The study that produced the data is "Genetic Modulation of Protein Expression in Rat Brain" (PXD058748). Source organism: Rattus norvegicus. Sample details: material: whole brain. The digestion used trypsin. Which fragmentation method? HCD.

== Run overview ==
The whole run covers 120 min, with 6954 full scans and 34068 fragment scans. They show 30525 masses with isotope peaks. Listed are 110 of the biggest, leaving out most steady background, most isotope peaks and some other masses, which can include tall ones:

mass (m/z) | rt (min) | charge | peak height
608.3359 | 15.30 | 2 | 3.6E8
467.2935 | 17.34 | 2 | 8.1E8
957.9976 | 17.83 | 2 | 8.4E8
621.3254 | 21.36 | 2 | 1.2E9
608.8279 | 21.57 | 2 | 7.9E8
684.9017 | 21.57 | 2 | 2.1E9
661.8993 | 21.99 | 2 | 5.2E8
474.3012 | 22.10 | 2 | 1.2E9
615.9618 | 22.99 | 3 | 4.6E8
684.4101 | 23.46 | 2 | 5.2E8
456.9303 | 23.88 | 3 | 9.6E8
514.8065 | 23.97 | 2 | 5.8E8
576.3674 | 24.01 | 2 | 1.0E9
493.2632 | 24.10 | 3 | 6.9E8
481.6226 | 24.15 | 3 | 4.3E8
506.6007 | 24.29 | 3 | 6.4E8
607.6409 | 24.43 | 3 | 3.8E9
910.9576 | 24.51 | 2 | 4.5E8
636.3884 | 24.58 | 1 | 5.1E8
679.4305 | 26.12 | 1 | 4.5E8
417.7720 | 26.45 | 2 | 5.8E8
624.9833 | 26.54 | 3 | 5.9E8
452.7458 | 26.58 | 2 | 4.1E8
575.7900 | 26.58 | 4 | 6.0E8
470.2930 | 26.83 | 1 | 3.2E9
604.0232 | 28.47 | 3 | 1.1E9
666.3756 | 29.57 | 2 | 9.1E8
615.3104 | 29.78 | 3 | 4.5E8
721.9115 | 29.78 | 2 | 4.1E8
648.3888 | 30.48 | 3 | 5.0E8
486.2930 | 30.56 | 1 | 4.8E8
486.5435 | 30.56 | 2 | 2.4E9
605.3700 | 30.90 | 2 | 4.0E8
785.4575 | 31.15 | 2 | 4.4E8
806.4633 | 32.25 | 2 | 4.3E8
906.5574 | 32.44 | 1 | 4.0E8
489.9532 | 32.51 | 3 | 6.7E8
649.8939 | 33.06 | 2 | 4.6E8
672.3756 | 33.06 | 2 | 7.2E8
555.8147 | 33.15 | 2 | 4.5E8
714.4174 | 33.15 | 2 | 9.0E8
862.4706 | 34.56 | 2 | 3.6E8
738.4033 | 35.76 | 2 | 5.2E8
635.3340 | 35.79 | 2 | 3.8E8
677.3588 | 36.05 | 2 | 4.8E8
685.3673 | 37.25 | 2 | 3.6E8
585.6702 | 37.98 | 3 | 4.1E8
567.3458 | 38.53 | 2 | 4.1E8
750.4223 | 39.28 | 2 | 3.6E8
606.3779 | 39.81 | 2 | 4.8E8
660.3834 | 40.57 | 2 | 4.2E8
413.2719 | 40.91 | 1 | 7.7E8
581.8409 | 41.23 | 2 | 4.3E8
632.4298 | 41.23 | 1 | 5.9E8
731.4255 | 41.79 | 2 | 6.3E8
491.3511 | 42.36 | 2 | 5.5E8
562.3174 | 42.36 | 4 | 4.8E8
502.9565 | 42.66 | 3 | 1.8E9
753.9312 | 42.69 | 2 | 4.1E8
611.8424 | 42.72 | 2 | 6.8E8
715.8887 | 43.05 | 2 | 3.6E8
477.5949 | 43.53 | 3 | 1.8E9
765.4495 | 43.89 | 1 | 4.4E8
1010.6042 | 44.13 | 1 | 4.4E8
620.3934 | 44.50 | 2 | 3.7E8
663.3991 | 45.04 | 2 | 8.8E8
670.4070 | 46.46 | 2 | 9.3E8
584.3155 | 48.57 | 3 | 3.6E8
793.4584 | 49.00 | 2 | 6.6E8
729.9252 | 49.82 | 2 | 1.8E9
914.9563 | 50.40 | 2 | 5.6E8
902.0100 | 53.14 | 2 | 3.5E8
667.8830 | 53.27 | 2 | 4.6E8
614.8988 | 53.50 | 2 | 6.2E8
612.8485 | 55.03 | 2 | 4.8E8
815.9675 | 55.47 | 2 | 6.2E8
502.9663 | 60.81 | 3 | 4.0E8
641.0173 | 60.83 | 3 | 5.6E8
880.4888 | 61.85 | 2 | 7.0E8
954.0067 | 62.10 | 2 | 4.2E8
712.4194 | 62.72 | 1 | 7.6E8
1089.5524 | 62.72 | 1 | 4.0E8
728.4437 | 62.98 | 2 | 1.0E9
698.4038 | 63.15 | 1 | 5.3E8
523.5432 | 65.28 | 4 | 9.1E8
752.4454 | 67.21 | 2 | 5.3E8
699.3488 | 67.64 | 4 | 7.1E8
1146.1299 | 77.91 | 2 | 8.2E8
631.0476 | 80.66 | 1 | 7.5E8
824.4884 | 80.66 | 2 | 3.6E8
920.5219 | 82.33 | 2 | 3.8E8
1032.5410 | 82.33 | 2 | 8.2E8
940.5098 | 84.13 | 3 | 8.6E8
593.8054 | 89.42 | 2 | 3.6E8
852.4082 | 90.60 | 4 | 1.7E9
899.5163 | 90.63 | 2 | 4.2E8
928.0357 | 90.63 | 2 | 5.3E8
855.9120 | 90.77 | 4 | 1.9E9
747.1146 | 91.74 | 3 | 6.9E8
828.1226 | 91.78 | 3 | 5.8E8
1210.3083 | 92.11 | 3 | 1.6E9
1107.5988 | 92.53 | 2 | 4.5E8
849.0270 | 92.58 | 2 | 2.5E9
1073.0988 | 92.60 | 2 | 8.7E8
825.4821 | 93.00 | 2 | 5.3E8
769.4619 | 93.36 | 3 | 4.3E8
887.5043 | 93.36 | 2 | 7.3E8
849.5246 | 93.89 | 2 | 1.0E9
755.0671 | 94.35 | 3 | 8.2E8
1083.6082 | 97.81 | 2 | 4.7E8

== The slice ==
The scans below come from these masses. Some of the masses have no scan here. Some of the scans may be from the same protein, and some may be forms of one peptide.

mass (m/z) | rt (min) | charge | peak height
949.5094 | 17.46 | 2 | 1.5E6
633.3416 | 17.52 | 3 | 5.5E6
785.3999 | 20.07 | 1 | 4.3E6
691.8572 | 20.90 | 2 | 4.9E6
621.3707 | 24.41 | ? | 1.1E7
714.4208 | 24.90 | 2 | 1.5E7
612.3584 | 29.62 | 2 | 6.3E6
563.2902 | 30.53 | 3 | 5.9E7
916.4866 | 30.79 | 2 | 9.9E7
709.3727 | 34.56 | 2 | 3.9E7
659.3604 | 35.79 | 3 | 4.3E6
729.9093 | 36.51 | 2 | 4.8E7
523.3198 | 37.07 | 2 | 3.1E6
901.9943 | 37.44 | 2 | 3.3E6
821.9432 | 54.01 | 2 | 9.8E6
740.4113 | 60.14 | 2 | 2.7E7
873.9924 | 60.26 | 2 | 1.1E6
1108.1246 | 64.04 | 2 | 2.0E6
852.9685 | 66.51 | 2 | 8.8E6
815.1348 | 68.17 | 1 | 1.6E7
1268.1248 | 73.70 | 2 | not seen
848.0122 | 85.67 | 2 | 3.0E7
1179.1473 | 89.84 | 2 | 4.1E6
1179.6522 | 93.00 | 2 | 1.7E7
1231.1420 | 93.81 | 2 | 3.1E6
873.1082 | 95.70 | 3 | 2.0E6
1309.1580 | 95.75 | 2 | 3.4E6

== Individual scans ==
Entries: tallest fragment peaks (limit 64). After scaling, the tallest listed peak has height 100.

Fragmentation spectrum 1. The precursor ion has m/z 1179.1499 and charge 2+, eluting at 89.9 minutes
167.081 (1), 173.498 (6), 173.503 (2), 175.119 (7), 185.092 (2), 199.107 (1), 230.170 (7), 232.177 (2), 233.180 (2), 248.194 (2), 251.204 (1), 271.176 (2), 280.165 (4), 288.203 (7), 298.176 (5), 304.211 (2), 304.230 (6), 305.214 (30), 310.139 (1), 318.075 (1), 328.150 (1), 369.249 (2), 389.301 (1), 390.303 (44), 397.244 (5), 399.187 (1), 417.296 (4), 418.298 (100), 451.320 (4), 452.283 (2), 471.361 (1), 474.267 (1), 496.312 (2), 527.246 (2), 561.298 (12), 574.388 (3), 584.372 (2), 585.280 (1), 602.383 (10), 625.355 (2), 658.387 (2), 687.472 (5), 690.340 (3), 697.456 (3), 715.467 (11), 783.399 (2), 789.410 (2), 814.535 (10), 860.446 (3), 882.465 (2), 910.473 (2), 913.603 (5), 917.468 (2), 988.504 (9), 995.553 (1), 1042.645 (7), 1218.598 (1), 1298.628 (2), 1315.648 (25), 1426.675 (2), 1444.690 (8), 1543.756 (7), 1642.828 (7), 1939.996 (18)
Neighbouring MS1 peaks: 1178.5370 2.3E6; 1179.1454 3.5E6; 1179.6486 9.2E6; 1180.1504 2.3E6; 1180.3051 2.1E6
Call: (+304.21)-LPSIVVEPTEAGAVESGELR [very high, 99%]
Peak annotations: {"167.081": "int PS-H2O", "175.119": "y1", "185.092": "int PS", "199.107": "int PT", "271.176": "y2-NH3", "280.165": "int PSI-H2O", "288.203": "y2", "298.176": "int PSI", "305.214": "cleaved tag", "310.139": "int EPT-H2O", "328.150": "int EPT", "390.303": "a1", "397.244": "int PSIV", "399.187": "int PTEA", "418.298": "b1", "474.267": "y4", "496.312": "int PSIVV", "527.246": "int PTEAGA", "561.298": "y5", "574.388": "a3", "584.372": "b3-H2O", "602.383": "b3", "625.355": "int PSIVVE", "687.472": "a4", "690.340": "y6", "697.456": "b4-H2O", "715.467": "b4", "789.410": "y7", "814.535": "b5", "860.446": "y8", "913.603": "b6", "917.468": "y9", "988.504": "y10", "1042.645": "b7", "1218.598": "y12", "1298.628": "y13-NH3", "1315.648": "y13", "1426.675": "y14-H2O", "1444.690": "y14", "1543.756": "y15", "1642.828": "y16", "1939.996": "y19"}

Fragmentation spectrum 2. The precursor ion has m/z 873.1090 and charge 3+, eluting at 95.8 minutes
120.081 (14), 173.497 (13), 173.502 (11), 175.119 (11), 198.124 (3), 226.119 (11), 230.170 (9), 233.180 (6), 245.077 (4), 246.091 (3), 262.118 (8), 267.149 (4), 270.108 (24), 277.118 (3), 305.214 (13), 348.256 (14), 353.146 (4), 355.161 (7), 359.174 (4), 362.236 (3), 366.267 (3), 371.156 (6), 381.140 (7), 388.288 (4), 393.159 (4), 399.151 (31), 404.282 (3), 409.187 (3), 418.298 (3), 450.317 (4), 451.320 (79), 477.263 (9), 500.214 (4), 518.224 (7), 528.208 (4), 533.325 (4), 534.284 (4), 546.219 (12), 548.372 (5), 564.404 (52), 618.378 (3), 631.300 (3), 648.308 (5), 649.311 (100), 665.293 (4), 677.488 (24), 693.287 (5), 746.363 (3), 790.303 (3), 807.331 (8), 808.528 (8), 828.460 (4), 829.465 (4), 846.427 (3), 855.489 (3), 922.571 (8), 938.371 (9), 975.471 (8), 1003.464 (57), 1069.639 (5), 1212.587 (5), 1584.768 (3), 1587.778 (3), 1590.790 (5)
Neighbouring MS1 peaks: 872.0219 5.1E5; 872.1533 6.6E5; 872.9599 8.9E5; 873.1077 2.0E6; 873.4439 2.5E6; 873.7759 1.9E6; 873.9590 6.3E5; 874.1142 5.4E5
Call: (+304.21)-GDGDPQEPGDEFFNMLIK(+304.21) [very high, 99%]
Peak annotations: {"120.081": "imm F", "198.124": "int PQ-CO", "226.119": "int PQ", "245.077": "int DE", "246.091": "int NM", "262.118": "int FN", "270.108": "int GDP", "277.118": "int EF", "305.214": "cleaved tag", "355.161": "int PQE", "359.174": "int NML", "362.236": "b1", "393.159": "int FNM", "399.151": "int EPGD", "409.187": "int FFN", "451.320": "y1", "477.263": "b2", "534.284": "b3", "546.219": "int PGDEF", "564.404": "y2", "631.300": "b4-H2O", "649.311": "b4", "677.488": "y3", "693.287": "int PGDEFF", "746.363": "b5", "808.528": "y4", "922.571": "y5", "975.471": "a7", "1003.464": "b7", "1069.639": "y6"}

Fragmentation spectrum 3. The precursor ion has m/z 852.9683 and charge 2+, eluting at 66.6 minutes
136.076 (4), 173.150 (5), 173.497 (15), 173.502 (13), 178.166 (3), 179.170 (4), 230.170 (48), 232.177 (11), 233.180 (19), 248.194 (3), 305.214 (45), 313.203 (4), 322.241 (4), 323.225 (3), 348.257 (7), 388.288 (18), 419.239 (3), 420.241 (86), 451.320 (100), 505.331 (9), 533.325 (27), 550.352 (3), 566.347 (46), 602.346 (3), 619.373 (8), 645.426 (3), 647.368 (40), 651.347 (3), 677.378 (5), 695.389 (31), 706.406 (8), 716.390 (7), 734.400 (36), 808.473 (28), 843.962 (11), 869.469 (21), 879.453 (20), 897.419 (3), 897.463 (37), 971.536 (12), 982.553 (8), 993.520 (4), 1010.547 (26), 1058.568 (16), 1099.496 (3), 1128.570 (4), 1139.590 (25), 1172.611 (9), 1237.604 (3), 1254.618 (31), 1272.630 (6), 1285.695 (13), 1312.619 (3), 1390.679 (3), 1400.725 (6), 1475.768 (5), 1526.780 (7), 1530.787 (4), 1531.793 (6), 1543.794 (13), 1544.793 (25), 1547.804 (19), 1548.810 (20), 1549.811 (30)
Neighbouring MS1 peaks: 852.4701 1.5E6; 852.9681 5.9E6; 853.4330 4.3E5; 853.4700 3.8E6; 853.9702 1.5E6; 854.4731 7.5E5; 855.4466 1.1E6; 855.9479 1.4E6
Call: (+304.21)-DLNSYLEDK(+304.21) [very high, 99%]
Peak annotations: {"136.076": "imm Y", "305.214": "cleaved tag", "420.241": "b1", "451.320": "y1", "505.331": "a2", "533.325": "b2", "566.347": "y2", "619.373": "a3", "647.368": "b3", "677.378": "y3-H2O", "695.389": "y3", "706.406": "a4", "716.390": "b4-H2O", "734.400": "b4", "808.473": "y4", "843.962": "precursor-H2O++", "869.469": "a5", "879.453": "b5-H2O", "897.463": "b5", "971.536": "y5", "982.553": "a6", "993.520": "b6-NH3", "1010.547": "b6", "1058.568": "y6", "1139.590": "b7", "1172.611": "y7", "1254.618": "b8", "1285.695": "y8"}

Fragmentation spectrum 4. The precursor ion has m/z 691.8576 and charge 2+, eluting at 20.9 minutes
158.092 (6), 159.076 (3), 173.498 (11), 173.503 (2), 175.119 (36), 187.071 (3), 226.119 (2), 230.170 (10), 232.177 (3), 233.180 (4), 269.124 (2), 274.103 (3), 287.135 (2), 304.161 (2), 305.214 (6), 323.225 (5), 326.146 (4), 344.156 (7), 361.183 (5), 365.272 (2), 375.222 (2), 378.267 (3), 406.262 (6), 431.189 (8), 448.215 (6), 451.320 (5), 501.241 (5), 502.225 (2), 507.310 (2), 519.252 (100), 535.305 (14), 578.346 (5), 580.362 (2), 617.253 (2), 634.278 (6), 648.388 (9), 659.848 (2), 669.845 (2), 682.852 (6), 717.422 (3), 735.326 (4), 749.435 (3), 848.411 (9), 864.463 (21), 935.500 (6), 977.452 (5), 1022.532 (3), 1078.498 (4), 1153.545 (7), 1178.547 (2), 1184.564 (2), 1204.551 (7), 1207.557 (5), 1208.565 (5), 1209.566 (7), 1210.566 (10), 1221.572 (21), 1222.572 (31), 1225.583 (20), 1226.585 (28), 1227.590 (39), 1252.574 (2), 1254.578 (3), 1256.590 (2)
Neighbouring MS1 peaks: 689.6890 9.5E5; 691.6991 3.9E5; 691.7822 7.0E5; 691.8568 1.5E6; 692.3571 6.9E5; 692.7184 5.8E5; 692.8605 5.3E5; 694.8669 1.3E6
Call: (+304.21)-TELTDASGER [very high, 99%]
Peak annotations: {"158.092": "y1-NH3", "159.076": "int AS", "175.119": "y1", "187.071": "int DA", "274.103": "int DAS", "287.135": "y2-NH3", "304.161": "y2", "305.214": "cleaved tag", "344.156": "y3-NH3", "361.183": "y3", "378.267": "a1", "406.262": "b1", "431.189": "y4-NH3", "448.215": "y4", "501.241": "y5-H2O", "502.225": "y5-NH3", "507.310": "a2", "519.252": "y5", "535.305": "b2", "617.253": "y6-NH3", "634.278": "y6", "648.388": "b3", "682.852": "precursor-H2O++", "735.326": "y7", "749.435": "b4", "848.411": "y8", "864.463": "b5", "935.500": "b6", "977.452": "y9", "1022.532": "b7"}

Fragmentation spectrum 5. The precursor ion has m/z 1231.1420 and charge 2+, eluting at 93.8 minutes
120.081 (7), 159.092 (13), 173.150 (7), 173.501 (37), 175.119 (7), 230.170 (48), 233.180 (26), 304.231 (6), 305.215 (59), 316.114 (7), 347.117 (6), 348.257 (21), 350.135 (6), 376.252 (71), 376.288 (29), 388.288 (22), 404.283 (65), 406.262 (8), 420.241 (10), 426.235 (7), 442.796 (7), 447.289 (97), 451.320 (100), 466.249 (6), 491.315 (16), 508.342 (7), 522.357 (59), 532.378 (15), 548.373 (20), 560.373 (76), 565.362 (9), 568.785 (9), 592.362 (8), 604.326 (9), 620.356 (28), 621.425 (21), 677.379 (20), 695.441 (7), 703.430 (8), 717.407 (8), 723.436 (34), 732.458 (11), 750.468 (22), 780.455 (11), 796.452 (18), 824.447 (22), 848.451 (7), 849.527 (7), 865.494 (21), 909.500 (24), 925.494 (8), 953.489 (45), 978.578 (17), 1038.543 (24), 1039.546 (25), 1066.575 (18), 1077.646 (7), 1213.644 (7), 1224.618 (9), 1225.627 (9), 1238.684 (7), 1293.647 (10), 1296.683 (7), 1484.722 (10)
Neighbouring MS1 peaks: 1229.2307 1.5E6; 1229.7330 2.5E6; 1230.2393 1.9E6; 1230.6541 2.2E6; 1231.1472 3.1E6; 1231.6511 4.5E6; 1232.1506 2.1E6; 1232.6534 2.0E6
Call: (+304.21)-AAIYGEEWC(+57.02)VIDEVAK(+304.21) [high, 90%]
Peak annotations: {"159.092": "imm W", "305.215": "cleaved tag", "316.114": "int GEE", "347.117": "int WC(+57.02)", "348.257": "a1", "350.135": "int YGE", "376.252": "b1", "447.289": "b2", "451.320": "y1", "522.357": "y2", "532.378": "a3", "560.373": "b3", "621.425": "y3", "695.441": "a4", "723.436": "b4", "732.458": "y4-H2O", "750.468": "y4", "780.455": "b5", "865.494": "y5", "909.500": "b6", "978.578": "y6", "1038.543": "b7", "1039.546": "b7 M+1", "1077.646": "y7", "1224.618": "b8", "1225.627": "b8 M+1"}

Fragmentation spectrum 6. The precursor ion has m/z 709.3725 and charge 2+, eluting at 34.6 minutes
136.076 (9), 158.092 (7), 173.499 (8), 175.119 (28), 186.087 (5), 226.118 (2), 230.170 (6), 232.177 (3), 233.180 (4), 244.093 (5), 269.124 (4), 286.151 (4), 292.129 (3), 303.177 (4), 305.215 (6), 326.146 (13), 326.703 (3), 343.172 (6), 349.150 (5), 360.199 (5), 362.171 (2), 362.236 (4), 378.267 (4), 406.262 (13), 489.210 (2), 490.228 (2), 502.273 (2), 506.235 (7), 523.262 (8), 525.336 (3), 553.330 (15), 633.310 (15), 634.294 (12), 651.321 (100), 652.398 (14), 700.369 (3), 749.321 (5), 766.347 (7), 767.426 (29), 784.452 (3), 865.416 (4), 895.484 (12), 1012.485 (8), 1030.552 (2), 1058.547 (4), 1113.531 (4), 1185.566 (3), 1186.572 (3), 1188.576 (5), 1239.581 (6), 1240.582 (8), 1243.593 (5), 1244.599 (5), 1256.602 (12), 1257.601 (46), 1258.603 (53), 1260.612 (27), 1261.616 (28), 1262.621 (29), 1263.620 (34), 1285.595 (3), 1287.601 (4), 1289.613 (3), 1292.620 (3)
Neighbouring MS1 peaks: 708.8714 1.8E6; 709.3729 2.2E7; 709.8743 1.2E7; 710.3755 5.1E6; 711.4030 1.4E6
Call: (+304.21)-TFVDQYGQR [very high, 99%]
Peak annotations: {"136.076": "imm Y", "158.092": "y1-NH3", "175.119": "y1", "186.087": "int GQ", "244.093": "int DQ", "286.151": "y2-NH3", "292.129": "int QY", "303.177": "y2", "305.215": "cleaved tag", "343.172": "y3-NH3", "349.150": "int QYG", "360.199": "y3", "362.171": "int FVD", "378.267": "a1", "406.262": "b1", "490.228": "int FVDQ", "506.235": "y4-NH3", "523.262": "y4", "525.336": "a2", "553.330": "b2", "634.294": "y5-NH3", "651.321": "y5", "652.398": "b3", "700.369": "precursor-H2O++", "749.321": "y6-NH3", "766.347": "y6", "767.426": "b4", "865.416": "y7", "895.484": "b5", "1012.485": "y8", "1030.552": "a6", "1058.547": "b6"}

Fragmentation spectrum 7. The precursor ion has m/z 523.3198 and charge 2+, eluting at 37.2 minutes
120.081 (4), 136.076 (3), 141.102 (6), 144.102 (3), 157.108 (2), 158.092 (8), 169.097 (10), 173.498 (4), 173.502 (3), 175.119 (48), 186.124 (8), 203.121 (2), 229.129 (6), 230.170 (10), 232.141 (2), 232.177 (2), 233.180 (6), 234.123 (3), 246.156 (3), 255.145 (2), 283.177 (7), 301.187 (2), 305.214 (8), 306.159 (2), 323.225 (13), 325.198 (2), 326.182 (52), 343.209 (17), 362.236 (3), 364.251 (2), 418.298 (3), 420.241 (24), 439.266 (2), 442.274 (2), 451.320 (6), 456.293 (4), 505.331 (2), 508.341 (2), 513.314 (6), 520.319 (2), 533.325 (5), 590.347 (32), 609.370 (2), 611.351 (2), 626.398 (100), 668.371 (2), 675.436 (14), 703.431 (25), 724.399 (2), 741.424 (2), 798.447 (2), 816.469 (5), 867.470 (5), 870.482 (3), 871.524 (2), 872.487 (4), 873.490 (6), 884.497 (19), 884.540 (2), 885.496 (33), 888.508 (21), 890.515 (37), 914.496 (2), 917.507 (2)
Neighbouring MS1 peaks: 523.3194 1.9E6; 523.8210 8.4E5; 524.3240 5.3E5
Call: (+304.21)-DLGLPAR [very high, 99%]
Peak annotations: {"141.102": "int PA-CO", "157.108": "y1-H2O", "158.092": "y1-NH3", "169.097": "int PA", "175.119": "y1", "229.129": "y2-NH3", "246.156": "y2", "305.214": "cleaved tag", "325.198": "y3-H2O", "326.182": "y3-NH3", "343.209": "y3", "420.241": "b1", "439.266": "y4-NH3", "456.293": "y4", "505.331": "a2", "513.314": "y5", "533.325": "b2", "590.347": "b3", "609.370": "y6-NH3", "626.398": "y6", "675.436": "a4", "703.431": "b4", "871.524": "b6"}

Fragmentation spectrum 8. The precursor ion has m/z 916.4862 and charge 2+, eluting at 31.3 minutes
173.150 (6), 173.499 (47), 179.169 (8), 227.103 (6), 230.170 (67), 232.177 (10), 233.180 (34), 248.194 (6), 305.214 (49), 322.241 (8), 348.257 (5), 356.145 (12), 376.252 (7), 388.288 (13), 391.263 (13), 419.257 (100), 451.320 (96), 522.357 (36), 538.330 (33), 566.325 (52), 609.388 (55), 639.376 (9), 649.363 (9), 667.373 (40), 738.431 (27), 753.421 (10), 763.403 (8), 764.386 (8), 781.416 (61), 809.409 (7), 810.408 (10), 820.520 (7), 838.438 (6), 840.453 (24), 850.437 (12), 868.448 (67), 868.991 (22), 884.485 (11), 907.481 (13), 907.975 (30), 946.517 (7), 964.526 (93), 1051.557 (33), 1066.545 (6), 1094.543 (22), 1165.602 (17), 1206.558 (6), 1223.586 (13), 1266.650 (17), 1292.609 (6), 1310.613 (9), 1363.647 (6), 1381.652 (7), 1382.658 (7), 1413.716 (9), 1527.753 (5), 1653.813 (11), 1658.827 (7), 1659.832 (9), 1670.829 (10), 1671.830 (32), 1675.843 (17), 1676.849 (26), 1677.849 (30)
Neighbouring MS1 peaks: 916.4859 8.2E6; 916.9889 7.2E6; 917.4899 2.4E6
Call: (+304.21)-NFTNSPEESAK(+304.21) [very high, 99%]
Peak annotations: {"227.103": "int PE", "305.214": "cleaved tag", "356.145": "int PEE", "391.263": "a1", "419.257": "b1", "451.320": "y1", "522.357": "y2", "538.330": "a2", "566.325": "b2", "609.388": "y3", "639.376": "a3", "649.363": "b3-H2O", "667.373": "b3", "738.431": "y4", "753.421": "a4", "763.403": "b4-H2O", "764.386": "b4-NH3", "781.416": "b4", "840.453": "a5", "850.437": "b5-H2O", "868.448": "b5", "907.481": "precursor-H2O++", "907.975": "precursor-NH3++", "946.517": "y6-H2O", "964.526": "y6", "1051.557": "y7", "1066.545": "a7", "1094.543": "b7", "1165.602": "y8", "1206.558": "b8-NH3", "1223.586": "b8", "1266.650": "y9", "1292.609": "b9-H2O", "1310.613": "b9", "1363.647": "b10-H2O", "1381.652": "b10", "1382.658": "b10 M+1", "1413.716": "y10"}

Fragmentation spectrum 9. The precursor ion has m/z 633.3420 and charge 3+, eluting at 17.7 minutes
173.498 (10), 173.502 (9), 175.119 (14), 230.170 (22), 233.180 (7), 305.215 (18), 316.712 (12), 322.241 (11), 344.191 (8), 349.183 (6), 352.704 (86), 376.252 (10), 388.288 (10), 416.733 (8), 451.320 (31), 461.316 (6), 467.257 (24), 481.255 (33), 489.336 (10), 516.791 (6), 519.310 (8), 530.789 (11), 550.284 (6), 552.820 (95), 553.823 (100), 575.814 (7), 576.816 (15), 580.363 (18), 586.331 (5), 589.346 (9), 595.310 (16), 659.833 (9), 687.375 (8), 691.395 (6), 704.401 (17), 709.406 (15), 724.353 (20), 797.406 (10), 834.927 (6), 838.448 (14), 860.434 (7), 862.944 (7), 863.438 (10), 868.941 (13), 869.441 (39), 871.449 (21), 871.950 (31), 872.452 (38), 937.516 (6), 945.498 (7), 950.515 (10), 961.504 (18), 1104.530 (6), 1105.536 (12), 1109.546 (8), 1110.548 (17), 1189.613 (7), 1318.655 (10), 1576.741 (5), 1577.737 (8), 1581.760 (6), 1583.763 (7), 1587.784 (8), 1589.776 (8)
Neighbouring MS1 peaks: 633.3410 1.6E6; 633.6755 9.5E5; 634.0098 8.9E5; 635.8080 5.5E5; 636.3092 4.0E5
Call: (+304.21)-RQDQEVEEEK(+304.21) [very high, 99%]
Peak annotations: {"305.215": "cleaved tag", "344.191": "b3-NH3++", "352.704": "b3++", "416.733": "b4++", "451.320": "y1", "461.316": "b1", "481.255": "b5++", "530.789": "b6++", "580.363": "y2", "595.310": "b7++", "659.833": "b8++", "687.375": "b3-NH3", "691.395": "y3-H2O", "704.401": "b3", "709.406": "y3", "724.353": "b9++", "838.448": "y4", "937.516": "y5", "961.504": "b5", "1189.613": "b7", "1318.655": "b8"}

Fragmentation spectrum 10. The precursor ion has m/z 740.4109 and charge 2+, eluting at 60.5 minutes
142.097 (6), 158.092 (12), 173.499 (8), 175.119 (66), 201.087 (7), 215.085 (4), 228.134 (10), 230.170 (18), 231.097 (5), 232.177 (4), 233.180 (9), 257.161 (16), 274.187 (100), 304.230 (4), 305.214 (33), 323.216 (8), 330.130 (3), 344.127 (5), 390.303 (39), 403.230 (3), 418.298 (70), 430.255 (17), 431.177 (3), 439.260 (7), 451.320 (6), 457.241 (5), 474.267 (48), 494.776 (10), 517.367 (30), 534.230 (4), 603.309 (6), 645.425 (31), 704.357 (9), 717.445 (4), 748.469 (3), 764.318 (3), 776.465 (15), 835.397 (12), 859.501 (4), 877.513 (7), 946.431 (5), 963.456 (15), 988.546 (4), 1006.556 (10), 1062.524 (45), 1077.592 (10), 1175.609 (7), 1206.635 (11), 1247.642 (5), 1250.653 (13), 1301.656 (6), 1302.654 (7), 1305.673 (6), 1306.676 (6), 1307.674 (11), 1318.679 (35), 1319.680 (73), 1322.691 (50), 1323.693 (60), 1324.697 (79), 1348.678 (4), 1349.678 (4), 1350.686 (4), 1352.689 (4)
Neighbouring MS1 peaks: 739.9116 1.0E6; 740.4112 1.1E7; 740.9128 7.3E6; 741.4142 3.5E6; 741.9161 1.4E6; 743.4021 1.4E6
Call: (+304.21)-IVQMTEAEVR [very high, 99%]
Peak annotations: {"158.092": "y1-NH3", "175.119": "y1", "201.087": "int EA", "228.134": "int VQ", "231.097": "int TE", "257.161": "y2-NH3", "274.187": "y2", "305.214": "cleaved tag", "330.130": "int EAE", "390.303": "a1", "403.230": "y3", "418.298": "b1", "431.177": "int TEAE", "457.241": "y4-NH3", "474.267": "y4", "517.367": "b2", "603.309": "y5", "645.425": "b3", "704.357": "y6", "748.469": "a4", "776.465": "b4", "835.397": "y7", "859.501": "b5-H2O", "877.513": "b5", "946.431": "y8-NH3", "963.456": "y8", "988.546": "b6-H2O", "1006.556": "b6", "1062.524": "y9", "1077.592": "b7", "1206.635": "b8"}

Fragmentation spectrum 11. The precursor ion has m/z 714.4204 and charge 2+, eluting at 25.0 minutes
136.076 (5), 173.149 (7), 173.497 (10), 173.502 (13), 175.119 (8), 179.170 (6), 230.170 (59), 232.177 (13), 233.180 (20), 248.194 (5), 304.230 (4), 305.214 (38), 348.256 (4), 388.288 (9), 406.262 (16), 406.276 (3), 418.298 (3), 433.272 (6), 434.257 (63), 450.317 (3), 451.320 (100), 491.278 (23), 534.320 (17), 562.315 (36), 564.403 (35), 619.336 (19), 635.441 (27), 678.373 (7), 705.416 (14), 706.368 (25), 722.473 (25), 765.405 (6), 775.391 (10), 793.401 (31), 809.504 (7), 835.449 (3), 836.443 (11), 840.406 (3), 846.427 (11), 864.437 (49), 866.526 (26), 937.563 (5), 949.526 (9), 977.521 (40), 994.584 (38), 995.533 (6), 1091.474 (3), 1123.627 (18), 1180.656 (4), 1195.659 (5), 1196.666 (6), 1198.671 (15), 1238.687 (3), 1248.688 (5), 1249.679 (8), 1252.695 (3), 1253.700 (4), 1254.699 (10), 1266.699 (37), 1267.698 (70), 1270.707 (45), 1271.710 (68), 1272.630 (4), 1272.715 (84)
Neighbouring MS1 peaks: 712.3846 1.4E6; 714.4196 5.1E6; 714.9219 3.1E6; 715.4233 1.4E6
Call: (+304.21)-EGAGSSALK(+304.21) [very high, 99%]
Peak annotations: {"305.214": "cleaved tag", "406.262": "a1", "434.257": "b1", "451.320": "y1", "491.278": "b2", "534.320": "a3", "562.315": "b3", "564.403": "y2", "619.336": "b4", "635.441": "y3", "678.373": "a5", "705.416": "precursor-H2O++", "706.368": "b5", "722.473": "y4", "765.405": "a6", "775.391": "b6-H2O", "793.401": "b6", "809.504": "y5", "836.443": "a7", "846.427": "b7-H2O", "864.437": "b7", "866.526": "y6", "937.563": "y7", "949.526": "a8", "977.521": "b8", "994.584": "y8"}

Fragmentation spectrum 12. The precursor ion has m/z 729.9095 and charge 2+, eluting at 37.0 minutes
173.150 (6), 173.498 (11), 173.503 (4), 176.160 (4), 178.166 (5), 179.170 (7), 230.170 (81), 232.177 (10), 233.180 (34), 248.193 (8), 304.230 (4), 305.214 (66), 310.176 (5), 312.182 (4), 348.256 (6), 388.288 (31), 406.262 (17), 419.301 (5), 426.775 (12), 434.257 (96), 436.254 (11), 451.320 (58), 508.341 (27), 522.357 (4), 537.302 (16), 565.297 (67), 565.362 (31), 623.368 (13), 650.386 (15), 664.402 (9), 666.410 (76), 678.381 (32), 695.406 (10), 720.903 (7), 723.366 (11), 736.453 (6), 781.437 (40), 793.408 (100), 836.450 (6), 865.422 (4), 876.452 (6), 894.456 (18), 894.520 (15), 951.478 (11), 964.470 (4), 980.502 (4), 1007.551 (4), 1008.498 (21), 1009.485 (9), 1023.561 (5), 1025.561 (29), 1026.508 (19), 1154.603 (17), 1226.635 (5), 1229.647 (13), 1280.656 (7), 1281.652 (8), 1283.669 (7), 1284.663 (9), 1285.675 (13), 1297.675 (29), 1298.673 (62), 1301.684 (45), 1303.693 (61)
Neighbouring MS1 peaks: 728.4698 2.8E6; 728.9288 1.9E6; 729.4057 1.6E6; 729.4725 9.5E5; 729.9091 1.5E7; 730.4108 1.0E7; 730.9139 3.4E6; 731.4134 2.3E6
Call: (+304.21)-EMLDTNK(+304.21) [very high, 99%]
Peak annotations: {"305.214": "cleaved tag", "406.262": "a1", "434.257": "b1", "451.320": "y1", "537.302": "a2", "565.297": "b2", "565.362": "y2", "650.386": "a3", "666.410": "y3", "678.381": "b3", "720.903": "precursor-H2O++", "781.437": "y4", "793.408": "b4", "876.452": "b5-H2O", "894.456": "b5", "894.520": "y5", "980.502": "a6", "1007.551": "y6-H2O", "1008.498": "b6", "1025.561": "y6"}

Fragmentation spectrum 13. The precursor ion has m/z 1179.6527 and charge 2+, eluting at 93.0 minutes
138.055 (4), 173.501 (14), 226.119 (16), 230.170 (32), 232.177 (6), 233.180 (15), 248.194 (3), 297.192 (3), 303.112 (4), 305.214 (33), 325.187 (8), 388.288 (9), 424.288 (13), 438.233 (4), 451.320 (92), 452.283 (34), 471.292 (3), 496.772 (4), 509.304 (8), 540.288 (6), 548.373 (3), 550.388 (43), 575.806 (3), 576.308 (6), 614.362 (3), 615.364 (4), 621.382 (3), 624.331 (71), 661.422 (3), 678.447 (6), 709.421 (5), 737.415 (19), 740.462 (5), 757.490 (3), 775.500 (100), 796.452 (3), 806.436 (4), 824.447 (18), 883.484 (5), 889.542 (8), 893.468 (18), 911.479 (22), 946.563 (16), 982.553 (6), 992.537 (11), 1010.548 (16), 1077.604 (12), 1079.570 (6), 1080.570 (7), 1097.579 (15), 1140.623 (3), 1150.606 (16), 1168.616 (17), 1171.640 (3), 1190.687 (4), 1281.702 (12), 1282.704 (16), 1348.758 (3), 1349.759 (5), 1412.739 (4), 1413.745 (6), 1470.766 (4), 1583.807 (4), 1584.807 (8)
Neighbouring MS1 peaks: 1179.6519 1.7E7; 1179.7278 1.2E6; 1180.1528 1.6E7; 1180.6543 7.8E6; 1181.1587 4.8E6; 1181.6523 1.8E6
Call: (+304.21)-FGDLSSVSAIMGNPQVK(+304.21) [very high, 99%]
Peak annotations: {"226.119": "int PQ", "303.112": "int MGN", "305.214": "cleaved tag", "325.187": "int PQV", "424.288": "a1", "451.320": "y1", "452.283": "b1", "509.304": "b2", "550.388": "y2", "624.331": "b3", "661.422": "y3-NH3", "678.447": "y3", "709.421": "a4", "737.415": "b4", "757.490": "y4-H2O", "775.500": "y4", "796.452": "a5", "806.436": "b5-H2O", "824.447": "b5", "883.484": "a6", "889.542": "y5", "893.468": "b6-H2O", "911.479": "b6", "946.563": "y6", "982.553": "a7", "992.537": "b7-H2O", "1010.548": "b7", "1077.604": "y7", "1079.570": "b8-H2O", "1080.570": "b8-H2O M+1", "1097.579": "b8", "1140.623": "a9", "1150.606": "b9-H2O", "1168.616": "b9", "1190.687": "y8", "1281.702": "b10", "1282.704": "b10 M+1", "1348.758": "y10", "1349.759": "y10 M+1", "1412.739": "b11", "1413.745": "b11 M+1", "1583.807": "b13"}

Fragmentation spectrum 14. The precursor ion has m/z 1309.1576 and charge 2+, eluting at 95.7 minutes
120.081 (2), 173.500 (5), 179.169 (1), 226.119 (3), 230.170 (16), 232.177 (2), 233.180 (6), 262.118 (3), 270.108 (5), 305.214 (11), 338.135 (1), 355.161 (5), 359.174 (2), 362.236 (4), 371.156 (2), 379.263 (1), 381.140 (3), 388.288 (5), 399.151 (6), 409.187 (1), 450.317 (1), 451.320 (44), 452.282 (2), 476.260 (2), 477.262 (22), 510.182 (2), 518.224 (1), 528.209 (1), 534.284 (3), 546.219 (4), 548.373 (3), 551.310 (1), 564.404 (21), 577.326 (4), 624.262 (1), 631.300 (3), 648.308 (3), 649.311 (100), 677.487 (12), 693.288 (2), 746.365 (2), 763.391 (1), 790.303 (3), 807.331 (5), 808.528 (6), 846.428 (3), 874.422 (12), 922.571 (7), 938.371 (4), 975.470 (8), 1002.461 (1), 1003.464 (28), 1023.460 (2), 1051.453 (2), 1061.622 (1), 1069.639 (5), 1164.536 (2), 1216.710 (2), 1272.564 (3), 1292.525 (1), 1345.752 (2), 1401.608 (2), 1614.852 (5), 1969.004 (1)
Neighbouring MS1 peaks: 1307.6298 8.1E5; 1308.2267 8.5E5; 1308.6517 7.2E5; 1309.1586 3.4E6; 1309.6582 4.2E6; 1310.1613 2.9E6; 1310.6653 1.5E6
The same neutral mass as scan 2, at another charge and at about the same time. Recurring here: that scan's b5, b7, y1, y2, y3, y4, y5 and y6.
Call: (+304.21)-GDGDPQEPGDEFFNMLIK(+304.21) [very high, 99%]
Peak annotations: {"120.081": "imm F", "226.119": "int PQ", "262.118": "int FN", "270.108": "int GDP", "305.214": "cleaved tag", "355.161": "int PQE", "359.174": "int NML", "362.236": "b1", "399.151": "int EPGD", "409.187": "int FFN", "451.320": "y1", "477.262": "b2", "534.284": "b3", "546.219": "int PGDEF", "564.404": "y2", "624.262": "int PQEPGD", "631.300": "b4-H2O", "649.311": "b4", "677.487": "y3", "693.288": "int PGDEFF", "746.365": "b5", "808.528": "y4", "846.428": "a6", "874.422": "b6", "922.571": "y5", "975.470": "a7", "1003.464": "b7", "1069.639": "y6", "1216.710": "y7", "1272.564": "b10", "1345.752": "y8", "1401.608": "b11", "1614.852": "y11", "1969.004": "y14"}

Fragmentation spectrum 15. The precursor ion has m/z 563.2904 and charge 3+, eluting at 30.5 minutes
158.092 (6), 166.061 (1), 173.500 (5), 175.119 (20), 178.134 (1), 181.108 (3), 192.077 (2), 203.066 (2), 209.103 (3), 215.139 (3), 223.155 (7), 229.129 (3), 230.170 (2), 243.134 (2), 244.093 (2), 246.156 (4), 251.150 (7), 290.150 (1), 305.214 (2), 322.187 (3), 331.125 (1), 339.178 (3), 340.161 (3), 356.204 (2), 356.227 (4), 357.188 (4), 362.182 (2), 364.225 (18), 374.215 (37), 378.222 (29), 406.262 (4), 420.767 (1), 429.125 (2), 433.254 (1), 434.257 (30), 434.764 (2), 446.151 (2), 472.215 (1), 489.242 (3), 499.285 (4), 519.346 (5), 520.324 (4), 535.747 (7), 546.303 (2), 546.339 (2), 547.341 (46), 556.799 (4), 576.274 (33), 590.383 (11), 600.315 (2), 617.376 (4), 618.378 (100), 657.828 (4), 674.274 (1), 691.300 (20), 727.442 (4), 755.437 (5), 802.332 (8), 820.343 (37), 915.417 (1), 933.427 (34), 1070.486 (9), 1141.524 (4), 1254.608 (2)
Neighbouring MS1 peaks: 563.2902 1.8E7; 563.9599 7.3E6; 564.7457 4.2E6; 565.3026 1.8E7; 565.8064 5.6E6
Call: (+304.21)-ELAHLEDSDQAR [very high, 99%]
Peak annotations: {"158.092": "y1-NH3", "175.119": "y1", "181.108": "int AH-CO", "203.066": "int DS", "209.103": "int AH", "215.139": "int LE-CO", "223.155": "int HL-CO", "229.129": "y2-NH3", "243.134": "int LE", "244.093": "int DQ", "246.156": "y2", "251.150": "int HL", "305.214": "cleaved tag", "322.187": "int LAH", "331.125": "int SDQ", "356.204": "y3-H2O", "357.188": "y3-NH3", "374.215": "y3", "378.222": "b4++", "406.262": "a1", "434.257": "b1", "434.764": "b5++", "446.151": "int DSDQ", "472.215": "y4-NH3", "489.242": "y4", "499.285": "b6++", "519.346": "a2", "535.747": "y9++", "547.341": "b2", "556.799": "b7++", "576.274": "y5", "590.383": "a3", "600.315": "b8++", "618.378": "b3", "657.828": "b9++", "674.274": "y6-NH3", "691.300": "y6", "727.442": "a4", "755.437": "b4", "802.332": "y7-H2O", "820.343": "y7", "915.417": "y8-H2O", "933.427": "y8", "1070.486": "y9", "1141.524": "y10", "1254.608": "y11"}

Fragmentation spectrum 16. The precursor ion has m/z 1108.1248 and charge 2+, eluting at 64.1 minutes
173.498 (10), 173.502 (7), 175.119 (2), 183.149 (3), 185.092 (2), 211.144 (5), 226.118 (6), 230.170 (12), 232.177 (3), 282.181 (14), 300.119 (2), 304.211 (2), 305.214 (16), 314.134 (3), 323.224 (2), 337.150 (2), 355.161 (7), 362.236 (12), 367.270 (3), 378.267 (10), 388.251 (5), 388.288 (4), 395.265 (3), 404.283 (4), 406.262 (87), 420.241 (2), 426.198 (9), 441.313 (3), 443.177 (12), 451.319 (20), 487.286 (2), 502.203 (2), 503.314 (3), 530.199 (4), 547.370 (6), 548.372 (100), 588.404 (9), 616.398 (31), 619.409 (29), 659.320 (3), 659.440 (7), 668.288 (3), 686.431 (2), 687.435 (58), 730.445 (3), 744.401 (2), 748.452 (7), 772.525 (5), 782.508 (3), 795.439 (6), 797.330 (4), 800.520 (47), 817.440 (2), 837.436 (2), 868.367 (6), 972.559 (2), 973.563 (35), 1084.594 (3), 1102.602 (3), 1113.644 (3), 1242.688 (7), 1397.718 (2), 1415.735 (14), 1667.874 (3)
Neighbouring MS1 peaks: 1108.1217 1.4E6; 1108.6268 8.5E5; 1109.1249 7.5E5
Call: (+304.21)-TPLALPSEEPQEAPK(+304.21) [very high, 99%]
Peak annotations: {"183.149": "int PL-CO", "185.092": "int PS", "211.144": "int PL", "226.118": "int PQ", "282.181": "int PLA", "305.214": "cleaved tag", "314.134": "int PSE", "337.150": "int EPQ-H2O", "355.161": "int EPQ", "378.267": "a1", "395.265": "int PLAL", "406.262": "b1", "426.198": "int PQEA", "443.177": "int PSEE", "451.319": "y1", "503.314": "b2", "548.372": "y2", "588.404": "a3", "616.398": "b3", "619.409": "y3", "659.440": "a4", "668.288": "int PSEEPQ", "687.435": "b4", "730.445": "y4-H2O", "748.452": "y4", "772.525": "a5", "782.508": "b5-H2O", "800.520": "b5", "973.563": "y6", "1084.594": "y7-H2O", "1102.602": "y7", "1113.644": "b8", "1242.688": "b9", "1397.718": "y10-H2O", "1415.735": "y10", "1667.874": "b13"}

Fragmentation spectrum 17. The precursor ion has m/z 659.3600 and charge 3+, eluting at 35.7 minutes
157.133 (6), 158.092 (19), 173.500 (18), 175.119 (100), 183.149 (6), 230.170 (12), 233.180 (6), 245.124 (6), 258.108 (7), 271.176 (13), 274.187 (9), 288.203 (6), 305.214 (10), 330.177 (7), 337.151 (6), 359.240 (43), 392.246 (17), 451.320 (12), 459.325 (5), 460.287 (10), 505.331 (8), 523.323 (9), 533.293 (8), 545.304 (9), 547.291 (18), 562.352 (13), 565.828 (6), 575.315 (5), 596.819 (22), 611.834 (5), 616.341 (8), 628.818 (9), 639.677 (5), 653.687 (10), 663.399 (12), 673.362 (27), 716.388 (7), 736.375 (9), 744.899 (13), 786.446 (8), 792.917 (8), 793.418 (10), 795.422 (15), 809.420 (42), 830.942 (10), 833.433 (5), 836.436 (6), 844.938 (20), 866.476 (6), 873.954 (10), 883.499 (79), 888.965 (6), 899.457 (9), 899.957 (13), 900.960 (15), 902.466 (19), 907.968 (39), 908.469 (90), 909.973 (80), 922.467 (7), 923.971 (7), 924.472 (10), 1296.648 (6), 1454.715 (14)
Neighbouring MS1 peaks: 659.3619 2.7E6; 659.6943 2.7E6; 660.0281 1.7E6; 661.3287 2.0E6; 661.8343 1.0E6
Call: (+304.21)-SIGTC(+57.02)NRPLGAGEALR [very high, 99%]
Peak annotations: {"158.092": "y1-NH3", "175.119": "y1", "258.108": "int AGE", "271.176": "y2-NH3", "288.203": "y2", "305.214": "cleaved tag", "359.240": "y3", "392.246": "b1", "505.331": "b2", "545.304": "y5", "547.291": "b7++", "562.352": "b3", "616.341": "y6", "653.687": "precursor-NH3+++", "663.399": "b4", "673.362": "y7", "716.388": "b11++", "736.375": "y14++", "744.899": "b12++", "786.446": "y8", "792.917": "y15++", "793.418": "y15++ M+1", "809.420": "b13++", "844.938": "b14++", "866.476": "y9-NH3", "883.499": "y9", "1296.648": "y12-NH3", "1454.715": "y14-NH3"}

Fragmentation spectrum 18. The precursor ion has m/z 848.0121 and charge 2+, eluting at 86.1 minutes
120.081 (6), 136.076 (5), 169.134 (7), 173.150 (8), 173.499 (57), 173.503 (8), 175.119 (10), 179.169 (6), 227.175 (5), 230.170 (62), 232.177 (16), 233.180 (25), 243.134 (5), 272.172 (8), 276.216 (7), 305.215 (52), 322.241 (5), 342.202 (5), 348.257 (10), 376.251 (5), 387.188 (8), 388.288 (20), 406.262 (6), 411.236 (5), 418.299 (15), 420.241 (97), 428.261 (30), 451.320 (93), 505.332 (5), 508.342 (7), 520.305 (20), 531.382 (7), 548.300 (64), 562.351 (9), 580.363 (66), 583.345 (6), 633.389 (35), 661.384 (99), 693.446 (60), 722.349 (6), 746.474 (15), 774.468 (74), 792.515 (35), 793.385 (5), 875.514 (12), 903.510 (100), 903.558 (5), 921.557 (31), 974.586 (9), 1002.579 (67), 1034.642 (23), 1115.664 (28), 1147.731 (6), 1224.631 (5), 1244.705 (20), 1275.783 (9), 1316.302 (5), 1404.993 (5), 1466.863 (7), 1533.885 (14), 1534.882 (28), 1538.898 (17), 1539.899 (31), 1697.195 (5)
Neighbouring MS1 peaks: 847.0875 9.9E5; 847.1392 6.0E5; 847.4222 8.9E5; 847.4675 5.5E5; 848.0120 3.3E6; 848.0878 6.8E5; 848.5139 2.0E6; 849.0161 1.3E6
Call: (+304.21)-DQLIEVIEK(+304.21) [very high, 99%]
Peak annotations: {"227.175": "int LI", "243.134": "int IE", "305.215": "cleaved tag", "342.202": "int IEV", "420.241": "b1", "451.320": "y1", "520.305": "a2", "548.300": "b2", "562.351": "y2-H2O", "580.363": "y2", "633.389": "a3", "661.384": "b3", "693.446": "y3", "746.474": "a4", "774.468": "b4", "792.515": "y4", "875.514": "a5", "903.510": "b5", "921.557": "y5", "974.586": "a6", "1002.579": "b6", "1034.642": "y6", "1115.664": "b7", "1147.731": "y7", "1244.705": "b8", "1275.783": "y8"}

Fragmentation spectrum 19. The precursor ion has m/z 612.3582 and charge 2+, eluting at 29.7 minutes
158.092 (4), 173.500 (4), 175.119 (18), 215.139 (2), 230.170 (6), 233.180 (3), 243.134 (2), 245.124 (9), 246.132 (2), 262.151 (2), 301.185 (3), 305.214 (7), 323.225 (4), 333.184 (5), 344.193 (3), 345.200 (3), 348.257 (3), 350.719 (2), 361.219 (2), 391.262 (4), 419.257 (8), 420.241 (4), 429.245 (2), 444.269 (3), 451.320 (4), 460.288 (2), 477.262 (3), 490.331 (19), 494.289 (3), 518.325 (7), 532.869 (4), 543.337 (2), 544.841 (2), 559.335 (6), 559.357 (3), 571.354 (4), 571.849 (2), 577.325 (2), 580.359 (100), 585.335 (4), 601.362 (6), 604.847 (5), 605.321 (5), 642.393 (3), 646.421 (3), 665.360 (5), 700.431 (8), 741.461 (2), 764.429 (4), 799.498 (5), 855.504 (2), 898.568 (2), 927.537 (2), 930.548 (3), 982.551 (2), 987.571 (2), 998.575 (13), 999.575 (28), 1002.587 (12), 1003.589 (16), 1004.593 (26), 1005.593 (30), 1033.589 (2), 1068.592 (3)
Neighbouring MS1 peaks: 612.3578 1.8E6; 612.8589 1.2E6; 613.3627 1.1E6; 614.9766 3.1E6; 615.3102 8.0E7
Call: (+304.21)-NVM(+15.99)VVVSR [very high, 99%]
Peak annotations: {"158.092": "y1-NH3", "175.119": "y1", "245.124": "y2-NH3", "262.151": "y2", "305.214": "cleaved tag", "344.193": "y3-NH3", "361.219": "y3", "391.262": "a1", "419.257": "b1", "460.288": "y4", "490.331": "a2", "518.325": "b2", "559.357": "y5", "580.359": "precursor-CH4SO++", "601.362": "b3-CH4SO", "642.393": "y6-CH4SO", "665.360": "b3", "700.431": "b4-CH4SO", "741.461": "y7-CH4SO", "764.429": "b4", "799.498": "b5-CH4SO", "898.568": "b6-CH4SO"}

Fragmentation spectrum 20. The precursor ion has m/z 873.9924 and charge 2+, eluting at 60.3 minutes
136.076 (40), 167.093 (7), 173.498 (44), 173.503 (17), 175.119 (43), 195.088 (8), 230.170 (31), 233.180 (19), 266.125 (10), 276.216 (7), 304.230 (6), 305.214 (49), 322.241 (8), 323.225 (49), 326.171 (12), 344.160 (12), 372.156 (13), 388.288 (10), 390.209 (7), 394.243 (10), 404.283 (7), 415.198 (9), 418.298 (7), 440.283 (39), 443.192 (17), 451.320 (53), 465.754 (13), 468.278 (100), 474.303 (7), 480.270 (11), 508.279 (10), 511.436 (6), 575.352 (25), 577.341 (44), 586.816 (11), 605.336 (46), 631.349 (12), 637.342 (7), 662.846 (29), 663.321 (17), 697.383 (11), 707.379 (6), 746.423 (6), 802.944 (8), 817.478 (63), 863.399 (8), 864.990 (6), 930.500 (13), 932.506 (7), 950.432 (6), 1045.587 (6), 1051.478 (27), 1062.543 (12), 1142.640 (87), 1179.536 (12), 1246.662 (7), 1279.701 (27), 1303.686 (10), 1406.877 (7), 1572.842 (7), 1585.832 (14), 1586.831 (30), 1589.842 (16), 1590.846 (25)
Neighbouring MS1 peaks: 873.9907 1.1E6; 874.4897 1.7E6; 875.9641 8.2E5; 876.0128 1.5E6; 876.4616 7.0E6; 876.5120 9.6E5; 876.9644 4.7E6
Call: (+304.21)-YHPIDIETSVIR [very high, 99%]
Peak annotations: {"136.076": "imm Y", "175.119": "y1", "305.214": "cleaved tag", "326.171": "int PID", "440.283": "a1", "468.278": "b1", "474.303": "y4", "575.352": "y5", "577.341": "a2", "586.816": "b7++", "605.336": "b2", "631.349": "y11-H2O++", "637.342": "b8++", "817.478": "y7", "864.990": "precursor-H2O++", "930.500": "b5", "932.506": "y8", "1045.587": "y9", "1142.640": "y10", "1279.701": "y11"}

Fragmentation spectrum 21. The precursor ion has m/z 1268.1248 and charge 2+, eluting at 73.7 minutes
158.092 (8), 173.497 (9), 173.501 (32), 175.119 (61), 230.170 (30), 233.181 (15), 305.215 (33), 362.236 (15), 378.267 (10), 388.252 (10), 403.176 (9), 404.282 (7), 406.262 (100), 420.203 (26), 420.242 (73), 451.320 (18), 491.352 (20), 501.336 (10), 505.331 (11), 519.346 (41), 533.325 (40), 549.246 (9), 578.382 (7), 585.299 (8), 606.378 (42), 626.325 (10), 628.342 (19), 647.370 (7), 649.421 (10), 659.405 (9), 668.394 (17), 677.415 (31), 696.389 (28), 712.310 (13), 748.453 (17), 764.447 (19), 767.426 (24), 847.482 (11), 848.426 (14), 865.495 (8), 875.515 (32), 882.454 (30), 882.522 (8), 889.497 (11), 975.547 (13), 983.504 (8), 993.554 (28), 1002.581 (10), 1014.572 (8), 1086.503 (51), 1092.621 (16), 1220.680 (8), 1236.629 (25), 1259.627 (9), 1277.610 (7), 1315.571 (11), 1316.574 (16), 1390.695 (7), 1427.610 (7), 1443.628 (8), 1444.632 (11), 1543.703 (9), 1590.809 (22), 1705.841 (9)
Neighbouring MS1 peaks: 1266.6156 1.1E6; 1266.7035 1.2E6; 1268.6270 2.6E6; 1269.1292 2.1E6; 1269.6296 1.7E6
Call: (+304.21)-TISASTQVQGGDFNLYENMR [very high, 99%]
Peak annotations: {"158.092": "y1-NH3", "175.119": "y1", "305.215": "cleaved tag", "378.267": "a1", "403.176": "y3-NH3", "406.262": "b1", "420.203": "y3", "491.352": "a2", "501.336": "b2-H2O", "519.346": "b2", "549.246": "y4", "578.382": "a3", "606.378": "b3", "649.421": "a4", "659.405": "b4-H2O", "677.415": "b4", "712.310": "y5", "764.447": "b5", "847.482": "b6-H2O", "865.495": "b6", "975.547": "b7-H2O", "993.554": "b7", "1086.503": "y8", "1092.621": "b8", "1220.680": "b9", "1315.571": "y11", "1316.574": "y11 M+1", "1443.628": "y12", "1444.632": "y12 M+1"}

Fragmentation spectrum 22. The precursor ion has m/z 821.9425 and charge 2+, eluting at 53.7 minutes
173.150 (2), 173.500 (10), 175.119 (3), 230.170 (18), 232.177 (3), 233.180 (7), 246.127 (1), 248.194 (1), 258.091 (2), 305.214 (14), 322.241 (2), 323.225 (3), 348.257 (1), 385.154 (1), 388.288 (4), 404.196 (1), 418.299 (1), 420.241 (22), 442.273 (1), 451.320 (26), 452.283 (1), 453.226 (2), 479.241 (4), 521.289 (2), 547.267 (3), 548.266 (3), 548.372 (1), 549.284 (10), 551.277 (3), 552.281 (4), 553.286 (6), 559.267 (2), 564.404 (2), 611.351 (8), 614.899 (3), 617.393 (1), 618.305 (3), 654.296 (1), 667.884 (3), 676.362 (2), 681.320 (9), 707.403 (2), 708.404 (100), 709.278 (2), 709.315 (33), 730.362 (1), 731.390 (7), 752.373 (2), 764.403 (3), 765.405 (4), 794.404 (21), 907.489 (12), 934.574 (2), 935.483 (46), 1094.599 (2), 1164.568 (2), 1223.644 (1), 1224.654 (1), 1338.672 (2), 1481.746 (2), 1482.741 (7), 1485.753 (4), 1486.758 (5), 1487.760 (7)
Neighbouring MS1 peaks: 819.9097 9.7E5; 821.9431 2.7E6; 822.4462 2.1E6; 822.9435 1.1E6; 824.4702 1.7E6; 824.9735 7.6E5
Call: (+304.21)-DEC(+57.02)LLPC(+57.02)K(+304.21) [very high, 99%]
Peak annotations: {"258.091": "int PC(+57.02)", "305.214": "cleaved tag", "420.241": "b1", "451.320": "y1", "521.289": "a2", "549.284": "b2", "611.351": "y2", "681.320": "a3", "708.404": "y3", "709.315": "b3", "907.489": "a5", "934.574": "y5", "935.483": "b5", "1094.599": "y6", "1223.644": "y7", "1224.654": "y7 M+1"}

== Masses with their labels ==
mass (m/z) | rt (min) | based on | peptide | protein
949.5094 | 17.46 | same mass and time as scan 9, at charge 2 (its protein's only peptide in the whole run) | (+304.21)-RQDQEVEEEK(+304.21) | Tbcc (rests on one peptide)
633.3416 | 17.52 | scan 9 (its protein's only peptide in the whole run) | (+304.21)-RQDQEVEEEK(+304.21) | Tbcc (rests on one peptide)
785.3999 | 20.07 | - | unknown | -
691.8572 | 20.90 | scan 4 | (+304.21)-TELTDASGER | Dip2a
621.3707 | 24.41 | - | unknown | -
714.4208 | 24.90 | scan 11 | (+304.21)-EGAGSSALK(+304.21) | Strbp
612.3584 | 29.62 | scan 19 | (+304.21)-NVM(+15.99)VVVSR | Impact
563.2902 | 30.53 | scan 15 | (+304.21)-ELAHLEDSDQAR | Dip2a
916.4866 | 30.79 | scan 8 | (+304.21)-NFTNSPEESAK(+304.21) | Impact
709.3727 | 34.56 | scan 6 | (+304.21)-TFVDQYGQR | Calb1
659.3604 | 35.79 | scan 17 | (+304.21)-SIGTC(+57.02)NRPLGAGEALR | a variant or close relative of Strbp
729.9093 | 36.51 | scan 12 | (+304.21)-EMLDTNK(+304.21) | Ap3b2
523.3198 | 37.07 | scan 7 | (+304.21)-DLGLPAR | Dip2a
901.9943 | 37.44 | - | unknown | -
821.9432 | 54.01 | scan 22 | (+304.21)-DEC(+57.02)LLPC(+57.02)K(+304.21) | Nploc4
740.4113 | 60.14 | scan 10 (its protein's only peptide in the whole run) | (+304.21)-IVQMTEAEVR | Ppp1cb (rests on one peptide)
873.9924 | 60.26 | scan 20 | (+304.21)-YHPIDIETSVIR | Dip2a
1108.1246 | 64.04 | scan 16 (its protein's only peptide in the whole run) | (+304.21)-TPLALPSEEPQEAPK(+304.21) | Fkbp15 (rests on one peptide)
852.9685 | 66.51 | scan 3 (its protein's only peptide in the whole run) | (+304.21)-DLNSYLEDK(+304.21) | Eef1e1 (rests on one peptide)
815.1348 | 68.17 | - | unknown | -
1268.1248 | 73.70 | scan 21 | (+304.21)-TISASTQVQGGDFNLYENMR | Dpysl5
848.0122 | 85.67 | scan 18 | (+304.21)-DQLIEVIEK(+304.21) | Ap3b2
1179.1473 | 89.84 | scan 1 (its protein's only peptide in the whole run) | (+304.21)-LPSIVVEPTEAGAVESGELR | Lbhd2 (rests on one peptide)
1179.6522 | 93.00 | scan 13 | (+304.21)-FGDLSSVSAIMGNPQVK(+304.21) | a variant or close relative of Hbb
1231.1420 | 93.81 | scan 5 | (+304.21)-AAIYGEEWC(+57.02)VIDEVAK(+304.21) | Impact
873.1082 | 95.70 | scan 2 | (+304.21)-GDGDPQEPGDEFFNMLIK(+304.21) | Gpsm1
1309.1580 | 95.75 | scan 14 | (+304.21)-GDGDPQEPGDEFFNMLIK(+304.21) | Gpsm1

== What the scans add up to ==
- Scans 4, 7, 15 and 20: 4 peptides of Disco-interacting protein 2 homolog A (Dip2a, F1LZ43). These scans cover residues 961-972, 1290-1296, 1439-1448 and 1469-1480 of its 1571 residues.
- Scans 5, 8 and 19: 3 peptides of Protein IMPACT (Impact, Q5GFD9). These scans cover residues 20-35, 257-264 and 291-301 of its 317 residues.
- Scans 11 and 17: 2 peptides of Spermatid perinuclear RNA-binding protein (Strbp, Q9JKU6) or of its close relatives.
- Scans 12 and 18: 2 peptides of AP-3 complex subunit beta (Ap3b2, A0ABK0LE23). These scans cover residues 87-93 and 224-232 of its 1125 residues.